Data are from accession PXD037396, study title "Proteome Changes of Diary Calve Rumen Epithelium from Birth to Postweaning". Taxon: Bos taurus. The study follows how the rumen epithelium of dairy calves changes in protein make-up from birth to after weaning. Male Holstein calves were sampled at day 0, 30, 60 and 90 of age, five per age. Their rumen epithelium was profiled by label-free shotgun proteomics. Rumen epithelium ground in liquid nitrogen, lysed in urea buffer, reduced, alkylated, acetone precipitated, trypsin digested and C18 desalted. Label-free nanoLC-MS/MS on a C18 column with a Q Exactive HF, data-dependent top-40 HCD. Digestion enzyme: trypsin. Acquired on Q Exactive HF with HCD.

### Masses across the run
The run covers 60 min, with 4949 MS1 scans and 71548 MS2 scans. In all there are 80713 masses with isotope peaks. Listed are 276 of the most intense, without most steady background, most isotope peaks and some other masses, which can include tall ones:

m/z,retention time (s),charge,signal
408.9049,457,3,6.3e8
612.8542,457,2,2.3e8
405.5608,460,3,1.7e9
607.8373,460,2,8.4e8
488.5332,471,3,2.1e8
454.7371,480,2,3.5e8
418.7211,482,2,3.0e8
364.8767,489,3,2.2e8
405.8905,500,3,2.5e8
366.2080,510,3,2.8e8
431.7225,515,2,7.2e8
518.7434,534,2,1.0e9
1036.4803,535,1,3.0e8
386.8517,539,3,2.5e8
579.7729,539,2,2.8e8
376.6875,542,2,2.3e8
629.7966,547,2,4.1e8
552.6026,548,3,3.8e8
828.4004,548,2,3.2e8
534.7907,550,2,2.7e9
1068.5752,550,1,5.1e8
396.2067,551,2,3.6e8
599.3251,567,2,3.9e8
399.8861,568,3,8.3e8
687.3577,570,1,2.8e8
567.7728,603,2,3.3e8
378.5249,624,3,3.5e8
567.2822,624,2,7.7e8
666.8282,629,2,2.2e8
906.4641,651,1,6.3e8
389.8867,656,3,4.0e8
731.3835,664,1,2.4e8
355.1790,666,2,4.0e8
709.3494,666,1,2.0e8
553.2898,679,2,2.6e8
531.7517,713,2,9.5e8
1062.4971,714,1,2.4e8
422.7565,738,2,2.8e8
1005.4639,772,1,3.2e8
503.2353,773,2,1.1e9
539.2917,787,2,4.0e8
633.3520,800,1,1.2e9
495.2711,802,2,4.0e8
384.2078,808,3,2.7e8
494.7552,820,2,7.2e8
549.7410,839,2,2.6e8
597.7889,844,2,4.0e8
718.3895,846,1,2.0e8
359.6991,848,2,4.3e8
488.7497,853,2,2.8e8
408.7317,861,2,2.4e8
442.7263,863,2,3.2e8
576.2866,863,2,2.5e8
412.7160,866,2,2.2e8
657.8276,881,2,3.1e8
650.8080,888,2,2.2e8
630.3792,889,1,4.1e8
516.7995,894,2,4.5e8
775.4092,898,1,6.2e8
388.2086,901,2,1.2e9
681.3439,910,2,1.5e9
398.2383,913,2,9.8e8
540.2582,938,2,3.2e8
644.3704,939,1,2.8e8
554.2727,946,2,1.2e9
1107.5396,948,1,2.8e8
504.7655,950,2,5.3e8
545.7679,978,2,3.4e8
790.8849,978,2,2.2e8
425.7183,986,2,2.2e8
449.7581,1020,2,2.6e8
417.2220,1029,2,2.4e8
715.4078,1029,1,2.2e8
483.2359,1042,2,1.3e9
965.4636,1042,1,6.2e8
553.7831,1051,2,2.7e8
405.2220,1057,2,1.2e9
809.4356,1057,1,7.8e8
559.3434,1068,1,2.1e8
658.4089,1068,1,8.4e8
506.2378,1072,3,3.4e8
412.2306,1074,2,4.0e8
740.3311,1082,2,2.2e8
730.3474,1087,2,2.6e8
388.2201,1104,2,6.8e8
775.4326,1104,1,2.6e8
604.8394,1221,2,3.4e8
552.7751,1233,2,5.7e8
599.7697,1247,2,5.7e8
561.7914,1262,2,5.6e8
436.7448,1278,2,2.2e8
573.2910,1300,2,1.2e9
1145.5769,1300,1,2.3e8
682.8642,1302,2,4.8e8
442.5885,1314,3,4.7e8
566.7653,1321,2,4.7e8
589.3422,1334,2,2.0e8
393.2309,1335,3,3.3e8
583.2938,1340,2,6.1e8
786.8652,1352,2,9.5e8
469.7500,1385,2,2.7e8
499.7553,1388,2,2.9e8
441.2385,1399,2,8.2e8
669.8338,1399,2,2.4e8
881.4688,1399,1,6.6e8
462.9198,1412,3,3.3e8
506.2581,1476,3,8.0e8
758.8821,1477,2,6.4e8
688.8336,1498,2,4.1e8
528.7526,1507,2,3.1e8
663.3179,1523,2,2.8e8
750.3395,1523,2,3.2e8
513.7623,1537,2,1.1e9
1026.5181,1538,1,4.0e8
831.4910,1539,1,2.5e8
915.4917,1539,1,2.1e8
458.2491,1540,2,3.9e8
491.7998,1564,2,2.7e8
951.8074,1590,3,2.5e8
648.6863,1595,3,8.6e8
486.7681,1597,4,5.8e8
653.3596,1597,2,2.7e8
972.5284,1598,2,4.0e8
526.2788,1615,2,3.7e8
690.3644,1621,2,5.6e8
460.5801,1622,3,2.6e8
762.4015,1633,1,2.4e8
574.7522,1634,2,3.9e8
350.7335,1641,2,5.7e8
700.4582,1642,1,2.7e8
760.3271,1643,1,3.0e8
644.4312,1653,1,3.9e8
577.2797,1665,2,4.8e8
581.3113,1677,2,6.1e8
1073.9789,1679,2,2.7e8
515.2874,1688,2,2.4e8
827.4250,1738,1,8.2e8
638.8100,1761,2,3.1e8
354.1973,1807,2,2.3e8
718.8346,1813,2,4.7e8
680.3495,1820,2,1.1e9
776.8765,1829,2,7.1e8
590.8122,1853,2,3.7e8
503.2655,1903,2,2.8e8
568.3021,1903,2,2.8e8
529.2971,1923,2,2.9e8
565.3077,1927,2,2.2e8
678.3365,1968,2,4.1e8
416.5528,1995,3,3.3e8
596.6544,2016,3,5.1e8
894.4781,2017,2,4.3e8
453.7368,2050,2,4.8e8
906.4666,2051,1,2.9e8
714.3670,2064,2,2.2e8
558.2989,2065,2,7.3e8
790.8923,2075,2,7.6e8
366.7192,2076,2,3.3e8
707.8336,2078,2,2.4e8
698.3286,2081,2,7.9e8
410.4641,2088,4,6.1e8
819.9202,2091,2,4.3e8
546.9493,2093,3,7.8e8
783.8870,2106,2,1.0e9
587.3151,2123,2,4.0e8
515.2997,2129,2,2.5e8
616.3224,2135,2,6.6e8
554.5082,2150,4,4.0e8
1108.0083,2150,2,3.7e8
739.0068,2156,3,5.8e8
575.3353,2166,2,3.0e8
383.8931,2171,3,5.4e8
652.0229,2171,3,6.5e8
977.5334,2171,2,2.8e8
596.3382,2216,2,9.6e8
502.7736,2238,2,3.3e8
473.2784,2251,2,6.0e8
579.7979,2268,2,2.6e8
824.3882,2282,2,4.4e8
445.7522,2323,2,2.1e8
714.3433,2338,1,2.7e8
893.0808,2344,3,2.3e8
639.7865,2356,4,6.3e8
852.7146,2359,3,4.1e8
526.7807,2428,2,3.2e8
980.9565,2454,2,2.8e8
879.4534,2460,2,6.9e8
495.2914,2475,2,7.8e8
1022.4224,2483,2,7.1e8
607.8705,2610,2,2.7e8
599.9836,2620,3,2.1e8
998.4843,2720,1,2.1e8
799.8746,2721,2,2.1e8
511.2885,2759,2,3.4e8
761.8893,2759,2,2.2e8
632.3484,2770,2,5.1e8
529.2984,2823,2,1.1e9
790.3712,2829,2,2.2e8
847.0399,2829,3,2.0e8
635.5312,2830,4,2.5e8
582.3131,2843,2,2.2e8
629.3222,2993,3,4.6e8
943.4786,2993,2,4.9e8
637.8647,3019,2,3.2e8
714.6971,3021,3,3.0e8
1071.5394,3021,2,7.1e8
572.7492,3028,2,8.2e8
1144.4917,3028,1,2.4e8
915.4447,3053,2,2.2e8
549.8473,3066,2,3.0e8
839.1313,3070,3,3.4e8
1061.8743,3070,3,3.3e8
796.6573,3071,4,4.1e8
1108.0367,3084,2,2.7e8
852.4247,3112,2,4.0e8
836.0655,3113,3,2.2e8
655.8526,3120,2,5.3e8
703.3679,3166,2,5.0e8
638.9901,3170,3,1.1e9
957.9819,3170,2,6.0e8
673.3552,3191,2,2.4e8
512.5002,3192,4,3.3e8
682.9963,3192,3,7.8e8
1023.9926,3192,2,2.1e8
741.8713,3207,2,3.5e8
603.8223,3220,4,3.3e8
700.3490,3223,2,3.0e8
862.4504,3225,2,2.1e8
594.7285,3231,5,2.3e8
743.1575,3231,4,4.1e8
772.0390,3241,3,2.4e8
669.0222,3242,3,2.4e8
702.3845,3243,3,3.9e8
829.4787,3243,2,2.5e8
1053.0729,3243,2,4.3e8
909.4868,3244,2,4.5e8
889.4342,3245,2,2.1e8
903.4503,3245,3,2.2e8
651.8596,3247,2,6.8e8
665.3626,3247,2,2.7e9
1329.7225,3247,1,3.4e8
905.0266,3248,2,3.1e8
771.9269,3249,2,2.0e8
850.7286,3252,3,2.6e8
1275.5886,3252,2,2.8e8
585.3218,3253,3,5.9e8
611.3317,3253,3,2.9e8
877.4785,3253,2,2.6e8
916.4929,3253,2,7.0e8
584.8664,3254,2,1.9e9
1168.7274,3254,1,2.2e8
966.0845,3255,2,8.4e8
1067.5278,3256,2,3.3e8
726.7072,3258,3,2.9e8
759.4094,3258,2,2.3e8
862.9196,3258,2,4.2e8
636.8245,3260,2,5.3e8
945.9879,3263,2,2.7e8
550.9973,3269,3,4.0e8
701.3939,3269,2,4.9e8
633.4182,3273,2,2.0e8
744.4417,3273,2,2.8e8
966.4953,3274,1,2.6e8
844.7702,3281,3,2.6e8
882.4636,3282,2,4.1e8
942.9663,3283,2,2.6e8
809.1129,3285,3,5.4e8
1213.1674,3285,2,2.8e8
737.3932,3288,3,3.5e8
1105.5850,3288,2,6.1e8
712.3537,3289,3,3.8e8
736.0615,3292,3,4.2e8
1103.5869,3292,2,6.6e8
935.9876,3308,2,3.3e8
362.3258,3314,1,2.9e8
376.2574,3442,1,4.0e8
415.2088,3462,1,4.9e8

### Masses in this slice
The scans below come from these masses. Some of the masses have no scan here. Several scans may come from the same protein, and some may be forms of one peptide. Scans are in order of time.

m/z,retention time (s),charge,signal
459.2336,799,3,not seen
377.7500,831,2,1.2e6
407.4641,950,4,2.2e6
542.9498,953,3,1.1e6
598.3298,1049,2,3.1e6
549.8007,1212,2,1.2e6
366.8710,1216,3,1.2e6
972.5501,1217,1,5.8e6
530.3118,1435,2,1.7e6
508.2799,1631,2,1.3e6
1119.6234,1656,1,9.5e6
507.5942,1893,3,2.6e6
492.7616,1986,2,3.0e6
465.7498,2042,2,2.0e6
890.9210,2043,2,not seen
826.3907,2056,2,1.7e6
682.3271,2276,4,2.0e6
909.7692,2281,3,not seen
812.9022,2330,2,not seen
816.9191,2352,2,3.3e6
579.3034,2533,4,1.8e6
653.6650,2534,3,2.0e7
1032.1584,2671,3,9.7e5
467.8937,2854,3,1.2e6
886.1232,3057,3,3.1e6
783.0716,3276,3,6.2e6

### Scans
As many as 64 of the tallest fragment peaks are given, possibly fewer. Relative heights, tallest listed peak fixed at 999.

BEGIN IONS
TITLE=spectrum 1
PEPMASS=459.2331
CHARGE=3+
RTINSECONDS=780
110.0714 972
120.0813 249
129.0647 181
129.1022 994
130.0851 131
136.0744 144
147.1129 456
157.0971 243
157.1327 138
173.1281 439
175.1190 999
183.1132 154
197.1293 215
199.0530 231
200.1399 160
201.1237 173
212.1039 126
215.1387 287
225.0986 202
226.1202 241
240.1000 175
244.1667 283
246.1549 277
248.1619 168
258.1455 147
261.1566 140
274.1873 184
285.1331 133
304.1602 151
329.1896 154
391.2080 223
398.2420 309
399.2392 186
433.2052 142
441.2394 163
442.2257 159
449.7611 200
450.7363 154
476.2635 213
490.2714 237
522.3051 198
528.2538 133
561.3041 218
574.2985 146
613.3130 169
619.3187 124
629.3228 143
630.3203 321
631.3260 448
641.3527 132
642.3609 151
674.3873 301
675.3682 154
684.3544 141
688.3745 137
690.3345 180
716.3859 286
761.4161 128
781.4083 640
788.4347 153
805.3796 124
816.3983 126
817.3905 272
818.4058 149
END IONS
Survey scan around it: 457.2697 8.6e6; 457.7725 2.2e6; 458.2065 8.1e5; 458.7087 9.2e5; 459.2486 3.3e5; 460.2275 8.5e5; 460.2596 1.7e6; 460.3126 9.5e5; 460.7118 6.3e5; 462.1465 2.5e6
Fragment ions: 175.1190 y1 +R, 329.1896 y3 +GP, 476.2635 y4 +F, 613.3130 y5 +H, 684.3544 y6 +A, 781.4083 y7 +P, 391.2080 y7++, 240.1000 b2-H2O, 110.0714 immonium H, 120.0813 immonium F
Plausible peptides: {"EQLSHPAHFGPR": 0.98}
Protein: Small ribosomal subunit protein mS25 (MRPS25, P82669)

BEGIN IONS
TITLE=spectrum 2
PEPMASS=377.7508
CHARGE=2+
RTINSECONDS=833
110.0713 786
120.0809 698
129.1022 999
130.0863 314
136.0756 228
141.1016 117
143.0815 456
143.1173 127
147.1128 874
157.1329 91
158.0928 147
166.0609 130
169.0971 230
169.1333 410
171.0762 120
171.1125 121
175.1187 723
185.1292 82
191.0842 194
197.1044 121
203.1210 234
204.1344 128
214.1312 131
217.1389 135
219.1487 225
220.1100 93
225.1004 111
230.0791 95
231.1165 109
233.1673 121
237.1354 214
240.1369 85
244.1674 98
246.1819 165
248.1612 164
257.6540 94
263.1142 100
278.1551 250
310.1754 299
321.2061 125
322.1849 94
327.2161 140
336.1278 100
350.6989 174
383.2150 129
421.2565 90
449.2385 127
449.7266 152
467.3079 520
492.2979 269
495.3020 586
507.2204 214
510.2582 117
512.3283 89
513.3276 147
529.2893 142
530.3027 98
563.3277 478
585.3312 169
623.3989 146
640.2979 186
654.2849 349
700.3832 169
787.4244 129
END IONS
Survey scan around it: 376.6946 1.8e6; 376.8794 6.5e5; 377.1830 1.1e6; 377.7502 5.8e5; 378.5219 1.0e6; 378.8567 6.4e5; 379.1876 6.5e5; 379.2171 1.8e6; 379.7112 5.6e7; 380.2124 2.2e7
Fragment ions: 214.1312 b2 +GR, 327.2161 b3 +I, 495.3020 b5 +PA, 623.3989 b6 +K, 197.1044 b2-NH3, 467.3079 a5
Plausible peptides: {"GRIPAKL": 0.30}
Protein: ACOT2 protein (ACOT2, A6QQA9), if the peptide is right

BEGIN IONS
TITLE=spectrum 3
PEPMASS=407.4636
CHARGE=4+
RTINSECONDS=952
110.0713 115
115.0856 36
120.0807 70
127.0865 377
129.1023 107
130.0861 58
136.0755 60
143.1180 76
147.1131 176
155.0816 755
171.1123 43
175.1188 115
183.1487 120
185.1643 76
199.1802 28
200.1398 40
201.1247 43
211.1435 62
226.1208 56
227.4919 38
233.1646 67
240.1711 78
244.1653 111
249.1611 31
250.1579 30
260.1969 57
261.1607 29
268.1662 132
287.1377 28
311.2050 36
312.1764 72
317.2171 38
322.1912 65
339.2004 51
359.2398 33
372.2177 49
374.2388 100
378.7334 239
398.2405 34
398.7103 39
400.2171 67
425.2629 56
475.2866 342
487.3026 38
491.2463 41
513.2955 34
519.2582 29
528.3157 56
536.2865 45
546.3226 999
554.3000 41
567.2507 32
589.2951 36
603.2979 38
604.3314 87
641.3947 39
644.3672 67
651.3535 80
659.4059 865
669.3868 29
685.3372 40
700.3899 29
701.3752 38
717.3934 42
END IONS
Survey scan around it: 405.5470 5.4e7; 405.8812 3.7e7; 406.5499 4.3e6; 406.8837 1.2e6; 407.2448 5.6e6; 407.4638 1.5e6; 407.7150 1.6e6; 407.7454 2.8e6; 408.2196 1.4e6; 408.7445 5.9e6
Fragment ions: 175.1188 y1 +R, 312.1764 y2 +H, 425.2629 y3 +L, 554.3000 y4 +E, 651.3535 y5 +P, 200.1398 b2 +AK, 567.2507 b5 +DHD, 536.2865 y4-H2O, 110.0713 immonium H
Plausible peptides: {"AKDHDPLQAPELHR": 0.90}
Protein: Heme oxygenase 1 (HMOX1, Q5E9F2)

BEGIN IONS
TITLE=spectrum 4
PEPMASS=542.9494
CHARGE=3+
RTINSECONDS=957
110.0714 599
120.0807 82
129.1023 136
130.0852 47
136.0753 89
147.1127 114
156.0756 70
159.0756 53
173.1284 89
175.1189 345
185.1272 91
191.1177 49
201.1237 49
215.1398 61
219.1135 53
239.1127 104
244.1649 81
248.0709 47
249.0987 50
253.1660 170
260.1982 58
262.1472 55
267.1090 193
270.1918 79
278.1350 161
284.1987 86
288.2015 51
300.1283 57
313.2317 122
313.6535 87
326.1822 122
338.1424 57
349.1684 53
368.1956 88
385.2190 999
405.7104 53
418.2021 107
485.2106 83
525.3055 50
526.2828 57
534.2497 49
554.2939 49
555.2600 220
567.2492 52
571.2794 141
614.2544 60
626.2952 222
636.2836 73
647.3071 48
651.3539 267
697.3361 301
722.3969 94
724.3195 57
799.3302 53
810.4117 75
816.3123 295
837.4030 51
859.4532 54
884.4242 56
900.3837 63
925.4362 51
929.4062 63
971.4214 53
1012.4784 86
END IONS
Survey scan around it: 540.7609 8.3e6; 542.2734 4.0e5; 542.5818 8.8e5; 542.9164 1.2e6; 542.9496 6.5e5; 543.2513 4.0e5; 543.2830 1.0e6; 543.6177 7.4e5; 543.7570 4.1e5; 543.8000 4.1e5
The same neutral mass as scan 3, at another charge and at about the same time. Recurring here: that scan's b5, y1, y4 and y5.
Fragment ions: 175.1189 y1 +R, 554.2939 y4 +ELH, 651.3539 y5 +P, 326.1822 y5++, 722.3969 y6 +A, 567.2492 b5, 110.0714 immonium H
Plausible peptides: {"AKDHDPLQAPELHR": 0.90}
Protein: Heme oxygenase 1 (HMOX1, Q5E9F2)
Further peaks fit a co-eluting peptide: HEAFESDLAAHQDR (3+, m/z 542.58): 267.1090 b2, 338.1424 b3, 418.2021 y3, 485.2106 b4, 555.2600 y4, 614.2544 b5, 626.2952 y5, 697.3361 y6, 816.3123 b7, 1012.4784 y9

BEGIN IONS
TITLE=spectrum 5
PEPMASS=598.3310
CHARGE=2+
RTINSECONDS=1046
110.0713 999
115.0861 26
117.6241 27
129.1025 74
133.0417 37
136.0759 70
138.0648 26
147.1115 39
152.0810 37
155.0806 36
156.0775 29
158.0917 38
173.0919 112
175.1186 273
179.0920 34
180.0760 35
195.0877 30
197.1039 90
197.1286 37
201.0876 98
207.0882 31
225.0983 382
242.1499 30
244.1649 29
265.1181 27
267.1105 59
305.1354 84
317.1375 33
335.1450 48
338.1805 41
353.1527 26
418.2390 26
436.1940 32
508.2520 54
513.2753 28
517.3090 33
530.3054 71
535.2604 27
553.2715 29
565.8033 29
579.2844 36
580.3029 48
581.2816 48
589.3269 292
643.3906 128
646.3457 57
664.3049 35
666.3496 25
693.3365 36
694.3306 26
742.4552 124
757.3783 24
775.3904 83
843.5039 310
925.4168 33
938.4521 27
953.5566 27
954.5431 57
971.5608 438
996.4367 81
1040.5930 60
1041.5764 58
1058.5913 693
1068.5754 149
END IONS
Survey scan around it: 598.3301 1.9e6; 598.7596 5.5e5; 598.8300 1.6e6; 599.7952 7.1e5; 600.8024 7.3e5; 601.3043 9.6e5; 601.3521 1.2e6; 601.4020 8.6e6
Fragment ions: 175.1186 y1 +R, 530.3054 y4 +NQL, 643.3906 y5 +L, 742.4552 y6 +V, 843.5039 y7 +T, 971.5608 y8 +Q, 1058.5913 y9 +S, 225.0983 b2 +HS, 353.1527 b3 +Q, 553.2715 b5 +TV, 666.3496 b6 +L, 158.0917 y1-NH3, 513.2753 y4-NH3, 953.5566 y8-H2O, 954.5431 y8-NH3, 1040.5930 y9-H2O, 1041.5764 y9-NH3, 207.0882 b2-H2O, 335.1450 b3-H2O, 436.1940 b4-H2O, 535.2604 b5-H2O, 197.1039 a2, 589.3269 prec-H2O++, 242.1499 int QL, 110.0713 immonium H
Plausible peptides: {"HSQTVLNQLR": 0.99}
Protein: Epidermal growth factor receptor kinase substrate 8-like protein 2 (EPS8L2, G5E5T1)

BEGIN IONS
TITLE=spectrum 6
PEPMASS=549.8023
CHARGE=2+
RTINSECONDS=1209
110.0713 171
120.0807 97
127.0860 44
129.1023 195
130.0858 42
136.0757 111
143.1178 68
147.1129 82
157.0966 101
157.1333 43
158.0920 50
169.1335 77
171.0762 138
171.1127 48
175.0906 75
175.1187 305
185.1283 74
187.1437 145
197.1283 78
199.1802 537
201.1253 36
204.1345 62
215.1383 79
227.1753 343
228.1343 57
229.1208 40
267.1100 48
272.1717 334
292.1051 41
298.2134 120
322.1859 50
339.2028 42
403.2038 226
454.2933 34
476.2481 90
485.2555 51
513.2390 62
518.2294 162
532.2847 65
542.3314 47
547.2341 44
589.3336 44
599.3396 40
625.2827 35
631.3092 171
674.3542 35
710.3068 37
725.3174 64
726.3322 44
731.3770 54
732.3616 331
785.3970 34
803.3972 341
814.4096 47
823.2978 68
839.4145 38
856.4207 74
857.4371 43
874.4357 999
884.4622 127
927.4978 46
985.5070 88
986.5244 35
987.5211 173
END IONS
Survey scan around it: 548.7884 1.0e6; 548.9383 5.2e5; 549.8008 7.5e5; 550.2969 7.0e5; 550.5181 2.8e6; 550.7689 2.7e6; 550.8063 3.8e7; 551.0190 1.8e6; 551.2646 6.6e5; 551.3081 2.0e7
Fragment ions: 147.1129 y1 +K, 599.3396 y5, 884.4622 y8 +GEV, 985.5070 y9 +T, 215.1383 b2 +IT, 631.3092 b6, 839.4145 b8 +HA, 129.1023 y1-H2O, 130.0858 y1-NH3, 197.1283 b2-H2O, 187.1437 a2, 110.0713 immonium H
Plausible peptides: {"ITGEVMHALK": 0.90}
Protein: PDZ and LIM domain protein 7 (PDLIM7, Q3SX40)

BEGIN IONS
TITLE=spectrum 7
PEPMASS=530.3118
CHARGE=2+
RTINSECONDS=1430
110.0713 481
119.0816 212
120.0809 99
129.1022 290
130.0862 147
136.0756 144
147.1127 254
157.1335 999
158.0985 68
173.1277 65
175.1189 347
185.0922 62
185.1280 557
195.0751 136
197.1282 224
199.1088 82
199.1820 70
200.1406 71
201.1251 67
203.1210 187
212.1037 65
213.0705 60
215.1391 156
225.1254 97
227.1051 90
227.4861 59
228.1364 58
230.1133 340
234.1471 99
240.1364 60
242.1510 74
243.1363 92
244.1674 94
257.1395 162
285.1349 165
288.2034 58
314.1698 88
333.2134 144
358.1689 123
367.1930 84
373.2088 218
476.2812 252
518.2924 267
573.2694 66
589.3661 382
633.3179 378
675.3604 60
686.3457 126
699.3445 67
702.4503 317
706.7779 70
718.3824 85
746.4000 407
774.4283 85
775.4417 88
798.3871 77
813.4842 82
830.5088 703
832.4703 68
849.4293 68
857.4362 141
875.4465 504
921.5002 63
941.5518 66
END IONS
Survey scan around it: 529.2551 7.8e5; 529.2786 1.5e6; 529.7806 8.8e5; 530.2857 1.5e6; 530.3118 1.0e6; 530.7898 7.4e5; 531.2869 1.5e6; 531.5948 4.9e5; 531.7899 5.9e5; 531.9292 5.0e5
Fragment ions: 175.1189 y1 +R, 288.2034 y2 +I, 476.2812 y4 +ST, 589.3661 y5 +I, 702.4503 y6 +I, 830.5088 y7 +Q, 230.1133 b2 +TQ, 358.1689 b3 +Q, 813.4842 y7-NH3, 212.1037 b2-H2O
Plausible peptides: {"TQQIISTIR": 0.99}
Protein: Squalene synthase (FDFT1, Q32KR6)

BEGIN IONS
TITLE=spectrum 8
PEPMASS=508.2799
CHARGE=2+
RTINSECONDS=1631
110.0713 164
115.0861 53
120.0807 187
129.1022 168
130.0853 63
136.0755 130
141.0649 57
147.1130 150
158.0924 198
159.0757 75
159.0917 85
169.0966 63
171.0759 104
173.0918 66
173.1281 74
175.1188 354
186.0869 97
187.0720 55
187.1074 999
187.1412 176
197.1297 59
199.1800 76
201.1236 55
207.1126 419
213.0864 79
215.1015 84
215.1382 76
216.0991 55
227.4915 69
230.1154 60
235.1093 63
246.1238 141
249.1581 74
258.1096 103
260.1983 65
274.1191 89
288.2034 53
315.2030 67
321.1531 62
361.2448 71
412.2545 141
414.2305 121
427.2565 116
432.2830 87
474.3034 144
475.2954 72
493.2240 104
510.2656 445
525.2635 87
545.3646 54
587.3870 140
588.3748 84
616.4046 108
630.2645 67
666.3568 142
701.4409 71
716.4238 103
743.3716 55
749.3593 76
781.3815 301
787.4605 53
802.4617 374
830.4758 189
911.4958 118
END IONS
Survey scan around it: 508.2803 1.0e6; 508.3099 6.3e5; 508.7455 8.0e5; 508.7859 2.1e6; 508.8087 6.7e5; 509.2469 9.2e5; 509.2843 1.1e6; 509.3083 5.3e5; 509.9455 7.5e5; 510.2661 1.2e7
Fragment ions: 175.1188 y1 +R, 288.2034 y2 +L, 474.3034 y4 +SV, 587.3870 y5 +L, 716.4238 y6 +E, 830.4758 y7 +N, 186.0869 b2 +NA, 158.0924 a2
Plausible peptides: {"NANELSVLR": 0.99}
Protein: Epidermal growth factor receptor kinase substrate 8-like protein 2 (EPS8L2, G5E5T1)

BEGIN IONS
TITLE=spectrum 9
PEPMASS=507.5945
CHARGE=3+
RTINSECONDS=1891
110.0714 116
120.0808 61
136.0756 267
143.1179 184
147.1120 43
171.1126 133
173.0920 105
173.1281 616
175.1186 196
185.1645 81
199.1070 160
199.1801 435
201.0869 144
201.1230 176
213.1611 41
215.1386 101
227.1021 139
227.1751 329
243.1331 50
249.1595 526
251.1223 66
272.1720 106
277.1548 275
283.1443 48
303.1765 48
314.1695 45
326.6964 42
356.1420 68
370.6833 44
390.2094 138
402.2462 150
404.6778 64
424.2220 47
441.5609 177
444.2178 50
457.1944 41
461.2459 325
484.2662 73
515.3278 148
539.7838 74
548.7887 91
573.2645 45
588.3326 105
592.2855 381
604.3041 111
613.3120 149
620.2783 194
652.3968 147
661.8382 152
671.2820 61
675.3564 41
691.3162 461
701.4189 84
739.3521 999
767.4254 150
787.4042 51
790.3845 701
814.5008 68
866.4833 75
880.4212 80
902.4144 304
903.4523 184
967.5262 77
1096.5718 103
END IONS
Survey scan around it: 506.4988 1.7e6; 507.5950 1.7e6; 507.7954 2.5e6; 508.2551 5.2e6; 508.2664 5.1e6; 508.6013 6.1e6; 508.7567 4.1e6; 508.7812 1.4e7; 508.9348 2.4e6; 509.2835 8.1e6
Fragment ions: 175.1186 y1 +R, 272.1720 y2 +P, 880.4212 y7, 171.1126 b2 +AV, 143.1179 a2, 110.0714 immonium H
Plausible peptides: {"AVELEVLDNHEPR": 0.35}
Protein: ACOT2 protein (ACOT2, A6QQA9), if the peptide is right

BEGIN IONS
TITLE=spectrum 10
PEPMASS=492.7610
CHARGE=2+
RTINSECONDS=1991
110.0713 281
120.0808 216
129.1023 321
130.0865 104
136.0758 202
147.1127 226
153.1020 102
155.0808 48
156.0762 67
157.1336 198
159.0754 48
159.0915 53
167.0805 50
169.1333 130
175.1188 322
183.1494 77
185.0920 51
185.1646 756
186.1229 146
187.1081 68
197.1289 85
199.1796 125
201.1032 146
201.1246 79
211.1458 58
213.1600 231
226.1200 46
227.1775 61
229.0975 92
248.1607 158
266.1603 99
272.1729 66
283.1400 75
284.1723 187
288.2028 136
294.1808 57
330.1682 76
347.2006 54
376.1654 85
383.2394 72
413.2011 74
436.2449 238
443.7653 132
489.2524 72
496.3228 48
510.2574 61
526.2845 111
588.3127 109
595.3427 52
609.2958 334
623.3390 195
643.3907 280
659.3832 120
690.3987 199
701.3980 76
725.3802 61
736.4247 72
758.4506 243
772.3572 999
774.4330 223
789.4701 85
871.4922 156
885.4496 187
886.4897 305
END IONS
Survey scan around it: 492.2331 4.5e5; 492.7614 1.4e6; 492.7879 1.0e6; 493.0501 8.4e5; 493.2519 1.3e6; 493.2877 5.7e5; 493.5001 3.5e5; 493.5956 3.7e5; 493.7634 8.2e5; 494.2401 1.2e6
Fragment ions: 175.1188 y1 +R, 347.2006 y3 +TA, 609.2958 y5 +DF, 772.3572 y6 +Y, 885.4496 y7 +L, 213.1600 b2 +VL, 185.1646 a2, 120.0808 immonium F, 136.0758 immonium Y
Plausible peptides: {"VLYDFTAR": 0.98}
Protein: Epidermal growth factor receptor kinase substrate 8-like protein 2 (EPS8L2, G5E5T1)
Further peaks fit a co-eluting peptide: IPMFIVHK (2+, m/z 492.79): 147.1127 y1, 284.1723 y2, 383.2394 y3, 489.2524 b4, 496.3228 y4, 643.3907 y5, 701.3980 b6, 774.4330 y6

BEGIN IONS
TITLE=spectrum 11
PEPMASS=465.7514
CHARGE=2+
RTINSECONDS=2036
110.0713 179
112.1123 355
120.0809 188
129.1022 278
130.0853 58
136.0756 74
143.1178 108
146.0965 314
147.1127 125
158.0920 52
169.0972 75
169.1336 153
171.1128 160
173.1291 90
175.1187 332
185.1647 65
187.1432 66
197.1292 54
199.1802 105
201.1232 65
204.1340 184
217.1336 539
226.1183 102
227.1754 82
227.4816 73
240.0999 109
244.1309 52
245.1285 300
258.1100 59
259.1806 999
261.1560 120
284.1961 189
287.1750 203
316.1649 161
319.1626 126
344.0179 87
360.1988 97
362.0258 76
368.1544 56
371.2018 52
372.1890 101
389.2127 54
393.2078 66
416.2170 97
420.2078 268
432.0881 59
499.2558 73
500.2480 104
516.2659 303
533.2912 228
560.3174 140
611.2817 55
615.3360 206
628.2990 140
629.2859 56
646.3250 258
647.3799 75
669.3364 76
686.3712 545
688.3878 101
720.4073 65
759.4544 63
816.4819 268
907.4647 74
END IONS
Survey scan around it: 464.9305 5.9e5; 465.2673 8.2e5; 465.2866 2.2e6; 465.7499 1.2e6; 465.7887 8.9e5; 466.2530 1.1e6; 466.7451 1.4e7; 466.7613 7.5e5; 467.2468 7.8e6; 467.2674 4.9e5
Fragment ions: 147.1127 y1 +K, 560.3174 y4 +QRE, 258.1100 b2 +QE, 499.2558 b4 +LQ, 129.1022 y1-H2O, 130.0853 y1-NH3, 393.2078 y6-NH3++, 240.0999 b2-H2O
Plausible peptides: {"QELQREK": 0.65, "EQLRQEK": 0.10}
More than one peptide fits the precursor and some of the fragments.

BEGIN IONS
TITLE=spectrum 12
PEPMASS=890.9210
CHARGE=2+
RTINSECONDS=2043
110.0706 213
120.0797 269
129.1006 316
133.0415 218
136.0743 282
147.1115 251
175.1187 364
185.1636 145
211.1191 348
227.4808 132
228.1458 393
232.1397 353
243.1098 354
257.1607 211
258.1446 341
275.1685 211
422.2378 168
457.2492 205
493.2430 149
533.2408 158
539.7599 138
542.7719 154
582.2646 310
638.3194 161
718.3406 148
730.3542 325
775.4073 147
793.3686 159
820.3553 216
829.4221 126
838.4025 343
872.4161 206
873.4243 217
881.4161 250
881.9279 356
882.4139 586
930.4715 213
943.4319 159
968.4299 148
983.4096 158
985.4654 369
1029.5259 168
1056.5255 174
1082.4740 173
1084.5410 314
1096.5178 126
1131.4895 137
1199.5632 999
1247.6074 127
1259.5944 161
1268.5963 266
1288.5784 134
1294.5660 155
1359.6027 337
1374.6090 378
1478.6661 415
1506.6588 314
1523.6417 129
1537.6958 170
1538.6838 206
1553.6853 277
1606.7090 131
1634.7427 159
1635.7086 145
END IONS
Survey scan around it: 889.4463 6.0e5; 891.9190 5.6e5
Fragment ions: 147.1115 y1 +K, 275.1685 y2 +Q, 422.2378 y3 +F, 582.2646 y4 +C[+57.0215], 943.4319 y7 +FVD, 1553.6853 y13, 228.1458 b2 +AR, 638.3194 b6, 838.4025 b8 +AE, 985.4654 b9 +F, 493.2430 b9++, 1084.5410 b10 +V, 542.7719 b10++, 1199.5632 b11 +D, 1359.6027 b12 +C[+57.0215], 1506.6588 b13 +F, 1634.7427 b14 +Q, 129.1006 y1-H2O, 257.1607 y2-H2O, 258.1446 y2-NH3, 211.1191 b2-NH3, 968.4299 b9-NH3, 1478.6661 a13, 881.9279 prec-H2O++, 882.4139 prec-NH3++, 120.0797 immonium F, 133.0415 immonium C(cam)
Plausible peptides: {"ARPPSEAEFVDC[+57.0215]FQK": 0.99}
Protein: Epidermal growth factor receptor kinase substrate 8-like protein 2 (EPS8L2, G5E5T1)
Further peaks fit a co-eluting peptide: NQYDNDVTVWSPQGR (2+, m/z 889.91): 175.1187 y1, 232.1397 y2, 243.1098 b2, 457.2492 y4, 730.3542 y6, 829.4221 y7, 930.4715 y8

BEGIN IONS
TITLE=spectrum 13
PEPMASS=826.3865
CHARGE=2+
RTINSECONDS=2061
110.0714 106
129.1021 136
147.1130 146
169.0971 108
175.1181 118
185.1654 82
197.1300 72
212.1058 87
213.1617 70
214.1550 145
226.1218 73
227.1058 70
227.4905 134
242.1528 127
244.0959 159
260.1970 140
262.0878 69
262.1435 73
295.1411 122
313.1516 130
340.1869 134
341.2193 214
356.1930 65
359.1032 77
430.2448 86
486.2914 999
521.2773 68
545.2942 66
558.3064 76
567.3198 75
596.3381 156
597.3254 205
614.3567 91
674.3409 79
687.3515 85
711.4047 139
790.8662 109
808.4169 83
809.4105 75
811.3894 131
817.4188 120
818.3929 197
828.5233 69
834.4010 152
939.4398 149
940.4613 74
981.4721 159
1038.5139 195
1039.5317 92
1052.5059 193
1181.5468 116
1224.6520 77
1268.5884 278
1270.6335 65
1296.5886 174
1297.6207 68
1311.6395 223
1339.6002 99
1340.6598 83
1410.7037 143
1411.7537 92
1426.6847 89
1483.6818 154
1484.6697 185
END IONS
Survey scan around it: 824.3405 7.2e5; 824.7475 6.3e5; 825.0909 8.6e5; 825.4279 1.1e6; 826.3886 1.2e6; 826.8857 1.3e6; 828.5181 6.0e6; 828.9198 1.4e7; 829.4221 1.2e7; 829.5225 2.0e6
Fragment ions: 175.1181 y1 +R, 430.2448 y4 +GPT, 558.3064 y5 +Q, 687.3515 y6 +E, 834.4010 y7 +F, 981.4721 y8 +F, 1052.5059 y9 +A, 1181.5468 y10 +E, 1268.5884 y11 +S, 1426.6847 y13 +SA, 1483.6818 y14 +G, 790.8662 y15++ +P, 169.0971 b2 +AP, 226.1218 b3 +G, 313.1516 b4 +S, 356.1930 y3-NH3, 295.1411 b4-H2O
Plausible peptides: {"APGSASEAFFEQGPTR": 0.99}
Protein: ferroxidase (CP, A0A3Q1NJB1)

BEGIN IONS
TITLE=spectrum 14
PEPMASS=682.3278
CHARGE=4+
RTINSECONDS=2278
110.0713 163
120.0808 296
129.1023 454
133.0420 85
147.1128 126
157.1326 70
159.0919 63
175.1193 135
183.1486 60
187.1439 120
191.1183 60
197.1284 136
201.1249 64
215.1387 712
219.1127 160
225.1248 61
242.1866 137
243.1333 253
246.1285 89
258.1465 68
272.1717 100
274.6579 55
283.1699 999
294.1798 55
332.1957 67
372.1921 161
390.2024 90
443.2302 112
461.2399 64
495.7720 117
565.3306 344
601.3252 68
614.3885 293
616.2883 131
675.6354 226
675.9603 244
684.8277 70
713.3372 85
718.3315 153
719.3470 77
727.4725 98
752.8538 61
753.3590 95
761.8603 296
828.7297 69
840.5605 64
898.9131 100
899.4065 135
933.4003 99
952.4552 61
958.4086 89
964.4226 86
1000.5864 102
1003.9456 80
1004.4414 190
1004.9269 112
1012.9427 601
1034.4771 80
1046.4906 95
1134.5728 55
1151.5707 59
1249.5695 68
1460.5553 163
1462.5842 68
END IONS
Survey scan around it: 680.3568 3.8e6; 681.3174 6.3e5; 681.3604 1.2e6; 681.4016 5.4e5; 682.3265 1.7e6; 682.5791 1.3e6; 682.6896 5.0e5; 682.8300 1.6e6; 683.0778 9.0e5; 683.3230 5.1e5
Fragment ions: 175.1193 y1 +R, 272.1717 y2 +P, 565.3306 y4 +HR, 283.1699 y4++, 616.2883 y9++, 684.8277 y10++ +H, 713.3372 y11++ +G, 761.8603 y12++ +P, 898.9131 y14++ +NC[+57.0215], 964.4226 y15++ +M, 1012.9427 y16++ +P, 675.6354 y16+++, 718.3315 y17+++ +K, 828.7297 y20+++ +FAL, 243.1333 b2 +EL, 390.2024 b3 +F, 461.2399 b4 +A, 274.6579 y4-NH3++, 752.8538 y12-H2O++, 753.3590 y12-NH3++, 1003.9456 y16-H2O++, 1004.4414 y16-NH3++, 225.1248 b2-H2O, 372.1921 b3-H2O, 443.2302 b4-H2O, 215.1387 a2, 191.1183 int FA-CO, 219.1127 int FA, 242.1866 int LK, 332.1957 int LFA, 110.0713 immonium H, 120.0808 immonium F, 133.0420 immonium C(cam)
Plausible peptides: {"ELFALKPMNC[+57.0215]PGHC[+57.0215]LMFDHRPR": 0.99}
Protein: Threonine--tRNA ligase 1, cytoplasmic (TARS1, Q3ZBV8)

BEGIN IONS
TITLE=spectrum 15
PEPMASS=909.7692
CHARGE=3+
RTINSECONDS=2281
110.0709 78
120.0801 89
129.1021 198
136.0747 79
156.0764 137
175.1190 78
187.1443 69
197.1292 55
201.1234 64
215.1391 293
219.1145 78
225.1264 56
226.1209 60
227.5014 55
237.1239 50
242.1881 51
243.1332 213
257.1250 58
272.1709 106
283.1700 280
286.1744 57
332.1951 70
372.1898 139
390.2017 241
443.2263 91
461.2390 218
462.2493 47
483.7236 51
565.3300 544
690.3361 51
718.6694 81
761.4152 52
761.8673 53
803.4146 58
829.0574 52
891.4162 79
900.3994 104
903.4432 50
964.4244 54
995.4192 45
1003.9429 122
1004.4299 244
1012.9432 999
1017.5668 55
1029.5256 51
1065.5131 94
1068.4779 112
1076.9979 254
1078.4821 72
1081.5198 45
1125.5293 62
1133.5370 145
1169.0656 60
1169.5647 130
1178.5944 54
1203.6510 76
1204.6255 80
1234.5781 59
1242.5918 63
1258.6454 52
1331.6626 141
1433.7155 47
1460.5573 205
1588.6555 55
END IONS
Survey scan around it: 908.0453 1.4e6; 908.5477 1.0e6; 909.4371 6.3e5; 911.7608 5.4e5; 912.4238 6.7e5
Fragment ions: 175.1190 y1 +R, 272.1709 y2 +P, 565.3300 y4 +HR, 283.1700 y4++, 761.8673 y12++, 964.4244 y15++ +MNC[+57.0215], 1012.9432 y16++ +P, 1076.9979 y17++ +K, 1133.5370 y18++ +L, 1169.0656 y19++ +A, 1242.5918 y20++ +F, 243.1332 b2 +EL, 390.2017 b3 +F, 461.2390 b4 +A, 1003.9429 y16-H2O++, 1004.4299 y16-NH3++, 1068.4779 y17-NH3++, 225.1264 b2-H2O, 372.1898 b3-H2O, 443.2263 b4-H2O, 215.1391 a2, 903.4432 prec-H2O+++, 219.1145 int FA, 242.1881 int LK, 332.1951 int LFA, 110.0709 immonium H, 120.0801 immonium F, 1169.5647 y19++ isotope
Plausible peptides: {"ELFALKPMNC[+57.0215]PGHC[+57.0215]LMFDHRPR with an M+1 precursor": 0.90}
Protein: Threonine--tRNA ligase 1, cytoplasmic (TARS1, Q3ZBV8)

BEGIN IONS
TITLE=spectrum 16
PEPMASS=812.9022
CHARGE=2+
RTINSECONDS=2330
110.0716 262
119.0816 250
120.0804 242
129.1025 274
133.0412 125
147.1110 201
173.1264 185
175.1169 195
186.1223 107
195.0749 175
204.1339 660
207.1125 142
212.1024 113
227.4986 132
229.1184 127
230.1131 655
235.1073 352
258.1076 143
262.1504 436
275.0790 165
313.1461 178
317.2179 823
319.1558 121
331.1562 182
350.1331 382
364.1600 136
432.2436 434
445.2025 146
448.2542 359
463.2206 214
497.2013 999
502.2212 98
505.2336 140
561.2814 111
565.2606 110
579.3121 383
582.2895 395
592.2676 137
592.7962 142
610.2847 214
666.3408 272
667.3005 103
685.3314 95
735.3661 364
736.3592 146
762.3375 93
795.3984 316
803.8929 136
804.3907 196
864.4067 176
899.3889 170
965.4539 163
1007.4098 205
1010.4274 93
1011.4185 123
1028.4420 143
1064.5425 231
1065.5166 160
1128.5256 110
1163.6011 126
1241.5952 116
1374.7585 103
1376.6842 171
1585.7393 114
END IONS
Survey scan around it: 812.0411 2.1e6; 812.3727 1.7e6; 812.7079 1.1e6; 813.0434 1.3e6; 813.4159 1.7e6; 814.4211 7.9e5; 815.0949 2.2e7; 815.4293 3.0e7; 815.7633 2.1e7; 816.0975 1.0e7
Fragment ions: 175.1169 y1 +R, 262.1504 y2 +S, 864.4067 y7, 965.4539 y8 +T, 1064.5425 y9 +V, 1163.6011 y10 +V, 803.8929 prec-H2O++, 804.3907 prec-NH3++, 120.0804 immonium F
Plausible peptides: {"GFQEVVTPNIYN[+0.9840]SR": 0.50, "GFQEVVTPN[+0.9840]IYNSR": 0.10}
Same sequence; the site is what is uncertain.
Protein: Threonine--tRNA ligase 1, cytoplasmic (TARS1, Q3ZBV8), if the peptide is right

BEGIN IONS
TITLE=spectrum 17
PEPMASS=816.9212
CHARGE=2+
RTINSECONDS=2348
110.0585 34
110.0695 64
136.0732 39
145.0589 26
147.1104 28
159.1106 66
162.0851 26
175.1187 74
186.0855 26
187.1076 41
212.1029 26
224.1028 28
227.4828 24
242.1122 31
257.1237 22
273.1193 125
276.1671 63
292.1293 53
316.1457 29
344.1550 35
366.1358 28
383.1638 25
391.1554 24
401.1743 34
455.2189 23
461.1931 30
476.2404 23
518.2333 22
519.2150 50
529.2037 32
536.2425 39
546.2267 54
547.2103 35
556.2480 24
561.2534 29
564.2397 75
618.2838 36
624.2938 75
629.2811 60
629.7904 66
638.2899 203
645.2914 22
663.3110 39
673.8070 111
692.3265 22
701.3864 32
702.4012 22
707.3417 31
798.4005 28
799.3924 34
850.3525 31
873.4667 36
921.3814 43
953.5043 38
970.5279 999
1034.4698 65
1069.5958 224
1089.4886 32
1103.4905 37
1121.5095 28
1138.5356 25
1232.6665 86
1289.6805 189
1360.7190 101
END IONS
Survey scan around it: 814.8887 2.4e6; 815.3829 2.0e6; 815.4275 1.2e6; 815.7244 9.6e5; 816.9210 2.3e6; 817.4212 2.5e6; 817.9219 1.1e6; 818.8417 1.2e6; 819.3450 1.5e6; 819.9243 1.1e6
Fragment ions: 175.1187 y1 +R, 276.1671 y2 +T, 476.2404 y4 +AE, 702.4012 y6 +IL, 873.4667 y8 +GN, 970.5279 y9 +P, 1069.5958 y10 +V, 1232.6665 y11 +Y, 1289.6805 y12 +G, 1360.7190 y13 +A, 145.0589 b2 +SG, 273.1193 b3 +Q, 344.1550 b4 +A, 401.1743 b5 +G, 564.2397 b6 +Y, 663.3110 b7 +V, 953.5043 y9-NH3, 383.1638 b5-H2O, 546.2267 b6-H2O, 547.2103 b6-NH3, 645.2914 b7-H2O, 536.2425 a6, 186.0855 int GQ, 257.1237 int GQA, 292.1293 int AGY, 136.0732 immonium Y
Plausible peptides: {"SGQAGYVPGNILAETR": 0.99}
Protein: Epidermal growth factor receptor kinase substrate 8-like protein 2 (EPS8L2, G5E5T1)

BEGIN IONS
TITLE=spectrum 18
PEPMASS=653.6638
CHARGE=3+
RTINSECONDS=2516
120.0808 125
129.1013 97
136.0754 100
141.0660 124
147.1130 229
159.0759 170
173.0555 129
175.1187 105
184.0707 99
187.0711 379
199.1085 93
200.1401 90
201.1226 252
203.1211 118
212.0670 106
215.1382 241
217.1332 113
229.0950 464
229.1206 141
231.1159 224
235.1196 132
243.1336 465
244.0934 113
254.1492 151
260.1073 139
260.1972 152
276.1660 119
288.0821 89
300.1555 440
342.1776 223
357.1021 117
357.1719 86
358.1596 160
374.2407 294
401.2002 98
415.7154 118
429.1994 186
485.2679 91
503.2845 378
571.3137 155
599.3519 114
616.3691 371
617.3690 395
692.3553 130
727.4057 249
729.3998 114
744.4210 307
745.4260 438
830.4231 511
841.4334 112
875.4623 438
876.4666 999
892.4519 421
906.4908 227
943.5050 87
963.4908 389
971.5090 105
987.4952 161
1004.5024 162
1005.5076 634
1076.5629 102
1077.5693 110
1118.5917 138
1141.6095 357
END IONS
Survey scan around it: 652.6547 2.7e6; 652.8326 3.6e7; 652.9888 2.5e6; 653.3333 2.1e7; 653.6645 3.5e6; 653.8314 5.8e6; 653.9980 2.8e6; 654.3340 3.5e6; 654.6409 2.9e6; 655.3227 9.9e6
Fragment ions: no assignments
Plausible peptides: no confident match

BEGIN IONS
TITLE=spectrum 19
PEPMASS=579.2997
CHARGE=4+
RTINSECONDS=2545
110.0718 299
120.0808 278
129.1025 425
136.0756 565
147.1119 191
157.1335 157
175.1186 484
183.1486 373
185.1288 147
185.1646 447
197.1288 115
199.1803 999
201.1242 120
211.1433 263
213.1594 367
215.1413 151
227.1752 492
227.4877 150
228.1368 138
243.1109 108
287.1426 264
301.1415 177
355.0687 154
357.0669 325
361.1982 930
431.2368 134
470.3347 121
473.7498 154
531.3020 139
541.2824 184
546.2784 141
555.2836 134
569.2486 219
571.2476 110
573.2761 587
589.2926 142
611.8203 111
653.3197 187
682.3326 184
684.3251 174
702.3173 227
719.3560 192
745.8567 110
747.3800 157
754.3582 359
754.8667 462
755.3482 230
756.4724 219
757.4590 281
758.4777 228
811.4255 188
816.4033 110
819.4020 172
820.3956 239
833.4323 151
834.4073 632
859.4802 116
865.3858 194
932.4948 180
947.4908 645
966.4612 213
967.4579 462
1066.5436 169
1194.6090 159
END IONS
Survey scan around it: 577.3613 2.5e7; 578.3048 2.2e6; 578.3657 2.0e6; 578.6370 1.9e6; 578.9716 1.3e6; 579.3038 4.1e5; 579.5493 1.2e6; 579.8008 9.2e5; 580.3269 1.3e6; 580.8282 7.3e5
Fragment ions: 175.1186 y1 +R, 361.1982 y2 +W, 573.2761 y4 +PD, 287.1426 y4++, 702.3173 y5 +E, 865.3858 y6 +Y, 211.1433 b2-NH3, 110.0718 immonium H, 120.0808 immonium F, 136.0756 immonium Y
Plausible peptides: {"KVPLLHNFHSYLYEPDWR": 0.90}
Protein: Squalene synthase (FDFT1, Q32KR6)

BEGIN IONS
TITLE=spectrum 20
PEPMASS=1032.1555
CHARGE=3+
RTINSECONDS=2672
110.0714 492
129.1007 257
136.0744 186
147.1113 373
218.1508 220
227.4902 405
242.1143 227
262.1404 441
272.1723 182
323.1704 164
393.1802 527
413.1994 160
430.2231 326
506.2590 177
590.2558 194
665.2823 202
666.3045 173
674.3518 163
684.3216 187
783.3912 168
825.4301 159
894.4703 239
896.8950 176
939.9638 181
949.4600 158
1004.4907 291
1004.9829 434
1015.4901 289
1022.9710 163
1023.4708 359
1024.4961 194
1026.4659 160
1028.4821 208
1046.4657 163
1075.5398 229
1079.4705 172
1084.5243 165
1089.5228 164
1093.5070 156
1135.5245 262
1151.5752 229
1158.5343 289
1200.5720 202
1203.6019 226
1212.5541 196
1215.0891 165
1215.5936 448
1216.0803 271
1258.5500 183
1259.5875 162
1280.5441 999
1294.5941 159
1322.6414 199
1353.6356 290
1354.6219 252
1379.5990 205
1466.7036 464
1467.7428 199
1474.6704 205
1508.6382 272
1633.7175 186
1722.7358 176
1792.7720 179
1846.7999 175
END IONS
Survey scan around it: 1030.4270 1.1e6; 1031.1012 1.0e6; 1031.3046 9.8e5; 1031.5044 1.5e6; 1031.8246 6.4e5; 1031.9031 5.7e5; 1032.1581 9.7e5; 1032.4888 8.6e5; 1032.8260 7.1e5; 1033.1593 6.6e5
Fragment ions: 147.1113 y1 +K, 262.1404 y2 +D, 393.1802 y3 +M, 506.2590 y4 +I, 825.4301 y7 +ATF, 1075.5398 y9 +HL, 1203.6019 y10 +Q, 1024.4961 y17++, 1158.5343 y19++ +MH, 1215.0891 y20++ +I, 665.2823 b6, 1046.4657 b9 +IMH, 1294.5941 b22++, 129.1007 y1-H2O, 1015.4901 y17-H2O++, 1084.5243 y18-NH3++, 1028.4821 b9-H2O, 1258.5500 b11-H2O, 1212.5541 b21-NH3++, 110.0714 immonium H, 136.0744 immonium Y, 1215.5936 y20++ isotope
Plausible peptides: {"YSNSNVIMHETSQYHVQHLATFIMDK with an M+1 precursor": 0.80, "YSNSNVIMHETSQ[+0.9840]YHVQHLATFIMDK": 0.05}
A deamidated peptide is hard to tell from a heavier isotope of the unmodified one.
Protein: Epidermal growth factor receptor kinase substrate 8-like protein 2 (EPS8L2, G5E5T1)

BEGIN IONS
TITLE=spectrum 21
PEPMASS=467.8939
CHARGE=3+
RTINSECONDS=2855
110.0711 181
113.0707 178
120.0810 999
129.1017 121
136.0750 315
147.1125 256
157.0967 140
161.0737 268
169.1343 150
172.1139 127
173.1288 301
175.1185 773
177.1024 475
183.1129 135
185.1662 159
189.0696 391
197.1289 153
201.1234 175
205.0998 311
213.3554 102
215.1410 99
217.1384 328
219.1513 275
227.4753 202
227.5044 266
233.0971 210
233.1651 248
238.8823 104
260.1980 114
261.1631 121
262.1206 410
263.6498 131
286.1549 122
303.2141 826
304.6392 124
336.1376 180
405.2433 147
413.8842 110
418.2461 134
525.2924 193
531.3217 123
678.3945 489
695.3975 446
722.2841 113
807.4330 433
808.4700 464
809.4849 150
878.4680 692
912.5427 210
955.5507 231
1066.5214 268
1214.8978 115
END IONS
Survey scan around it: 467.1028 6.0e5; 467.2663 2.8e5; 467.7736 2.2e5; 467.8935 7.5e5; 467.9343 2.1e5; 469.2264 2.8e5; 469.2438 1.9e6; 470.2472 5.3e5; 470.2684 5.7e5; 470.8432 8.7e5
Fragment ions: 175.1185 y1 +R, 303.2141 y2 +K, 418.2461 y3 +D, 531.3217 y4 +L, 678.3945 y5 +F, 807.4330 y6 +E, 878.4680 y7 +A, 1066.5214 y9 +GM, 189.0696 b2 +MG, 336.1376 b3 +F, 161.0737 a2, 262.1206 int GFG, 120.0810 immonium F
Plausible peptides: {"MGFGMAEFLDKR": 0.99}
Protein: Squalene synthase (FDFT1, Q32KR6)

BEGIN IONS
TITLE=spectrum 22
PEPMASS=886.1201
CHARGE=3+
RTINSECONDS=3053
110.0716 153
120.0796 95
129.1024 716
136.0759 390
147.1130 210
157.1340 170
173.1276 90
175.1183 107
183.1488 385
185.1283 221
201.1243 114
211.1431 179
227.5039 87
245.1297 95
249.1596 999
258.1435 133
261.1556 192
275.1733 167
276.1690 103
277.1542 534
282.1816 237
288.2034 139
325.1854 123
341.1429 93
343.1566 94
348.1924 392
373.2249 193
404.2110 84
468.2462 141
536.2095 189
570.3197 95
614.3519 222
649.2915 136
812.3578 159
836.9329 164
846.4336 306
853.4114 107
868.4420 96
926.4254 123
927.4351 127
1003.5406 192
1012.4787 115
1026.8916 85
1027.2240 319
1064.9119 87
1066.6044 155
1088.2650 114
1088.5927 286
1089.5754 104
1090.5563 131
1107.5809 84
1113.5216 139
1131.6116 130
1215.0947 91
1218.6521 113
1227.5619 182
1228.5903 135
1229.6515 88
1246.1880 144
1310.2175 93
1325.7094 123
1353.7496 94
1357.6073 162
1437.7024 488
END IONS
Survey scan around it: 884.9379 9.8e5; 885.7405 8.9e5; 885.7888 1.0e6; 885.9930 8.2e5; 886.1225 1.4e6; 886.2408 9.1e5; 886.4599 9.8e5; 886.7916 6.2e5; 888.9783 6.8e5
Fragment ions: no assignments
Plausible peptides: not identified

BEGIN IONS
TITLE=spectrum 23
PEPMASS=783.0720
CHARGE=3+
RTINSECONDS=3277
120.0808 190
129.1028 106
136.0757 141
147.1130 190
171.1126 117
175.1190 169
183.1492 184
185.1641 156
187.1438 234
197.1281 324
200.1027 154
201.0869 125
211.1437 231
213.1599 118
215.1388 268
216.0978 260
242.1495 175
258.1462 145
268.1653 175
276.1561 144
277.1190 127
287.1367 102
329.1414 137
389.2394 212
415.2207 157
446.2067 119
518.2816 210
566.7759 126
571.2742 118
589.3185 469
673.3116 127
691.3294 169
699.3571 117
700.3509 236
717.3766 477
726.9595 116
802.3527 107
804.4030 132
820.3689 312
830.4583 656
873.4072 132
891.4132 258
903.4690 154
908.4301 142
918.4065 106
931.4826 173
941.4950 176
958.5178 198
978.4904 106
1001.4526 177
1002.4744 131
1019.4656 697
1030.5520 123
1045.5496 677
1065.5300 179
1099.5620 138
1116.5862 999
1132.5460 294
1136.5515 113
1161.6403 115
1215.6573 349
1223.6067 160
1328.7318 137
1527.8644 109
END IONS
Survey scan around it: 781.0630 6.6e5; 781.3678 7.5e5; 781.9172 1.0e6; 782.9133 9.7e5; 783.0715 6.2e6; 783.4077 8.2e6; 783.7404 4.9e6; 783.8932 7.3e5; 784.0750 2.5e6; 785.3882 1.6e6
Fragment ions: 147.1130 y1 +K, 276.1561 y2 +E, 389.2394 y3 +L, 518.2816 y4 +E, 589.3185 y5 +A, 717.3766 y6 +Q, 830.4583 y7 +L, 958.5178 y8 +Q, 1045.5496 y9 +S, 1116.5862 y10 +A, 1215.6573 y11 +V, 1328.7318 y12 +L, 215.1388 b2 +LT, 415.2207 b4 +AE, 691.3294 b6 +FE, 820.3689 b7 +E, 891.4132 b8 +A, 1019.4656 b9 +Q, 1132.5460 b10 +L, 129.1028 y1-H2O, 258.1462 y2-H2O, 700.3509 y6-NH3, 941.4950 y8-NH3, 1099.5620 y10-NH3, 197.1281 b2-H2O, 268.1653 b3-H2O, 673.3116 b6-H2O, 802.3527 b7-H2O, 873.4072 b8-H2O, 1001.4526 b9-H2O, 187.1438 a2, 171.1126 int VA, 185.1641 int LV-CO, 200.1027 int AQ, 201.0869 int AE, 213.1599 int LV, 216.0978 int SQ, 242.1495 int QL, 277.1190 int EF, 287.1367 int ASQ, 120.0808 immonium F
Plausible peptides: {"LTAEFEEAQLVASQLQAELEK": 0.99}
Protein: Ribosome binding protein 1 (RRBP1, F1MDC1)

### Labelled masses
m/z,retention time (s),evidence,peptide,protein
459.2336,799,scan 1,EQLSHPAHFGPR,MRPS25
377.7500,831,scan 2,GRIPAKL (only a guess),"ACOT2, if the peptide is right"
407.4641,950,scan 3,AKDHDPLQAPELHR,HMOX1
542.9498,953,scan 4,AKDHDPLQAPELHR,HMOX1
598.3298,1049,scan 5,HSQTVLNQLR,EPS8L2
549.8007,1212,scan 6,ITGEVMHALK,PDLIM7
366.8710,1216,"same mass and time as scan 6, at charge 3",ITGEVMHALK,PDLIM7
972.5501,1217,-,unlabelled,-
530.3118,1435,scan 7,TQQIISTIR,FDFT1
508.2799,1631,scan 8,NANELSVLR,EPS8L2
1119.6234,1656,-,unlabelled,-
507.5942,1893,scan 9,AVELEVLDNHEPR (only a guess),"ACOT2, if the peptide is right"
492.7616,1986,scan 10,VLYDFTAR,EPS8L2
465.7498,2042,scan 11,QELQREK (uncertain),-
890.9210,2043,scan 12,ARPPSEAEFVDC[+57.0215]FQK,EPS8L2
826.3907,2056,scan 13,APGSASEAFFEQGPTR,ferroxidase (A0A3Q1NJB1)
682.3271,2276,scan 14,ELFALKPMNC[+57.0215]PGHC[+57.0215]LMFDHRPR,TARS1
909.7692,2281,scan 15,ELFALKPMNC[+57.0215]PGHC[+57.0215]LMFDHRPR with an M+1 precursor,TARS1
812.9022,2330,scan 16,GFQEVVTPNIYN[+0.9840]SR (only a guess),"TARS1, if the peptide is right"
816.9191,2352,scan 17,SGQAGYVPGNILAETR,EPS8L2
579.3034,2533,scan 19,KVPLLHNFHSYLYEPDWR,FDFT1
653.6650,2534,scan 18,unlabelled,-
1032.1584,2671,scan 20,YSNSNVIMHETSQYHVQHLATFIMDK with an M+1 precursor (uncertain),EPS8L2
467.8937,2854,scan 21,MGFGMAEFLDKR,FDFT1
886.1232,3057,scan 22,unlabelled,-
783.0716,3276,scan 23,LTAEFEEAQLVASQLQAELEK,RRBP1

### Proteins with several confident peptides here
- Scans 5, 8, 10, 12, 17 and 20: 6 peptides of Epidermal growth factor receptor kinase substrate 8-like protein 2 (EPS8L2, G5E5T1). These scans cover residues 177-202, 260-269, 445-459, 637-653 and 673-688 of its 851 residues.
- Scans 7, 19 and 21: 3 peptides of Squalene synthase (FDFT1, Q32KR6). These scans cover residues 93-110, 150-161 and 359-367 of its 417 residues.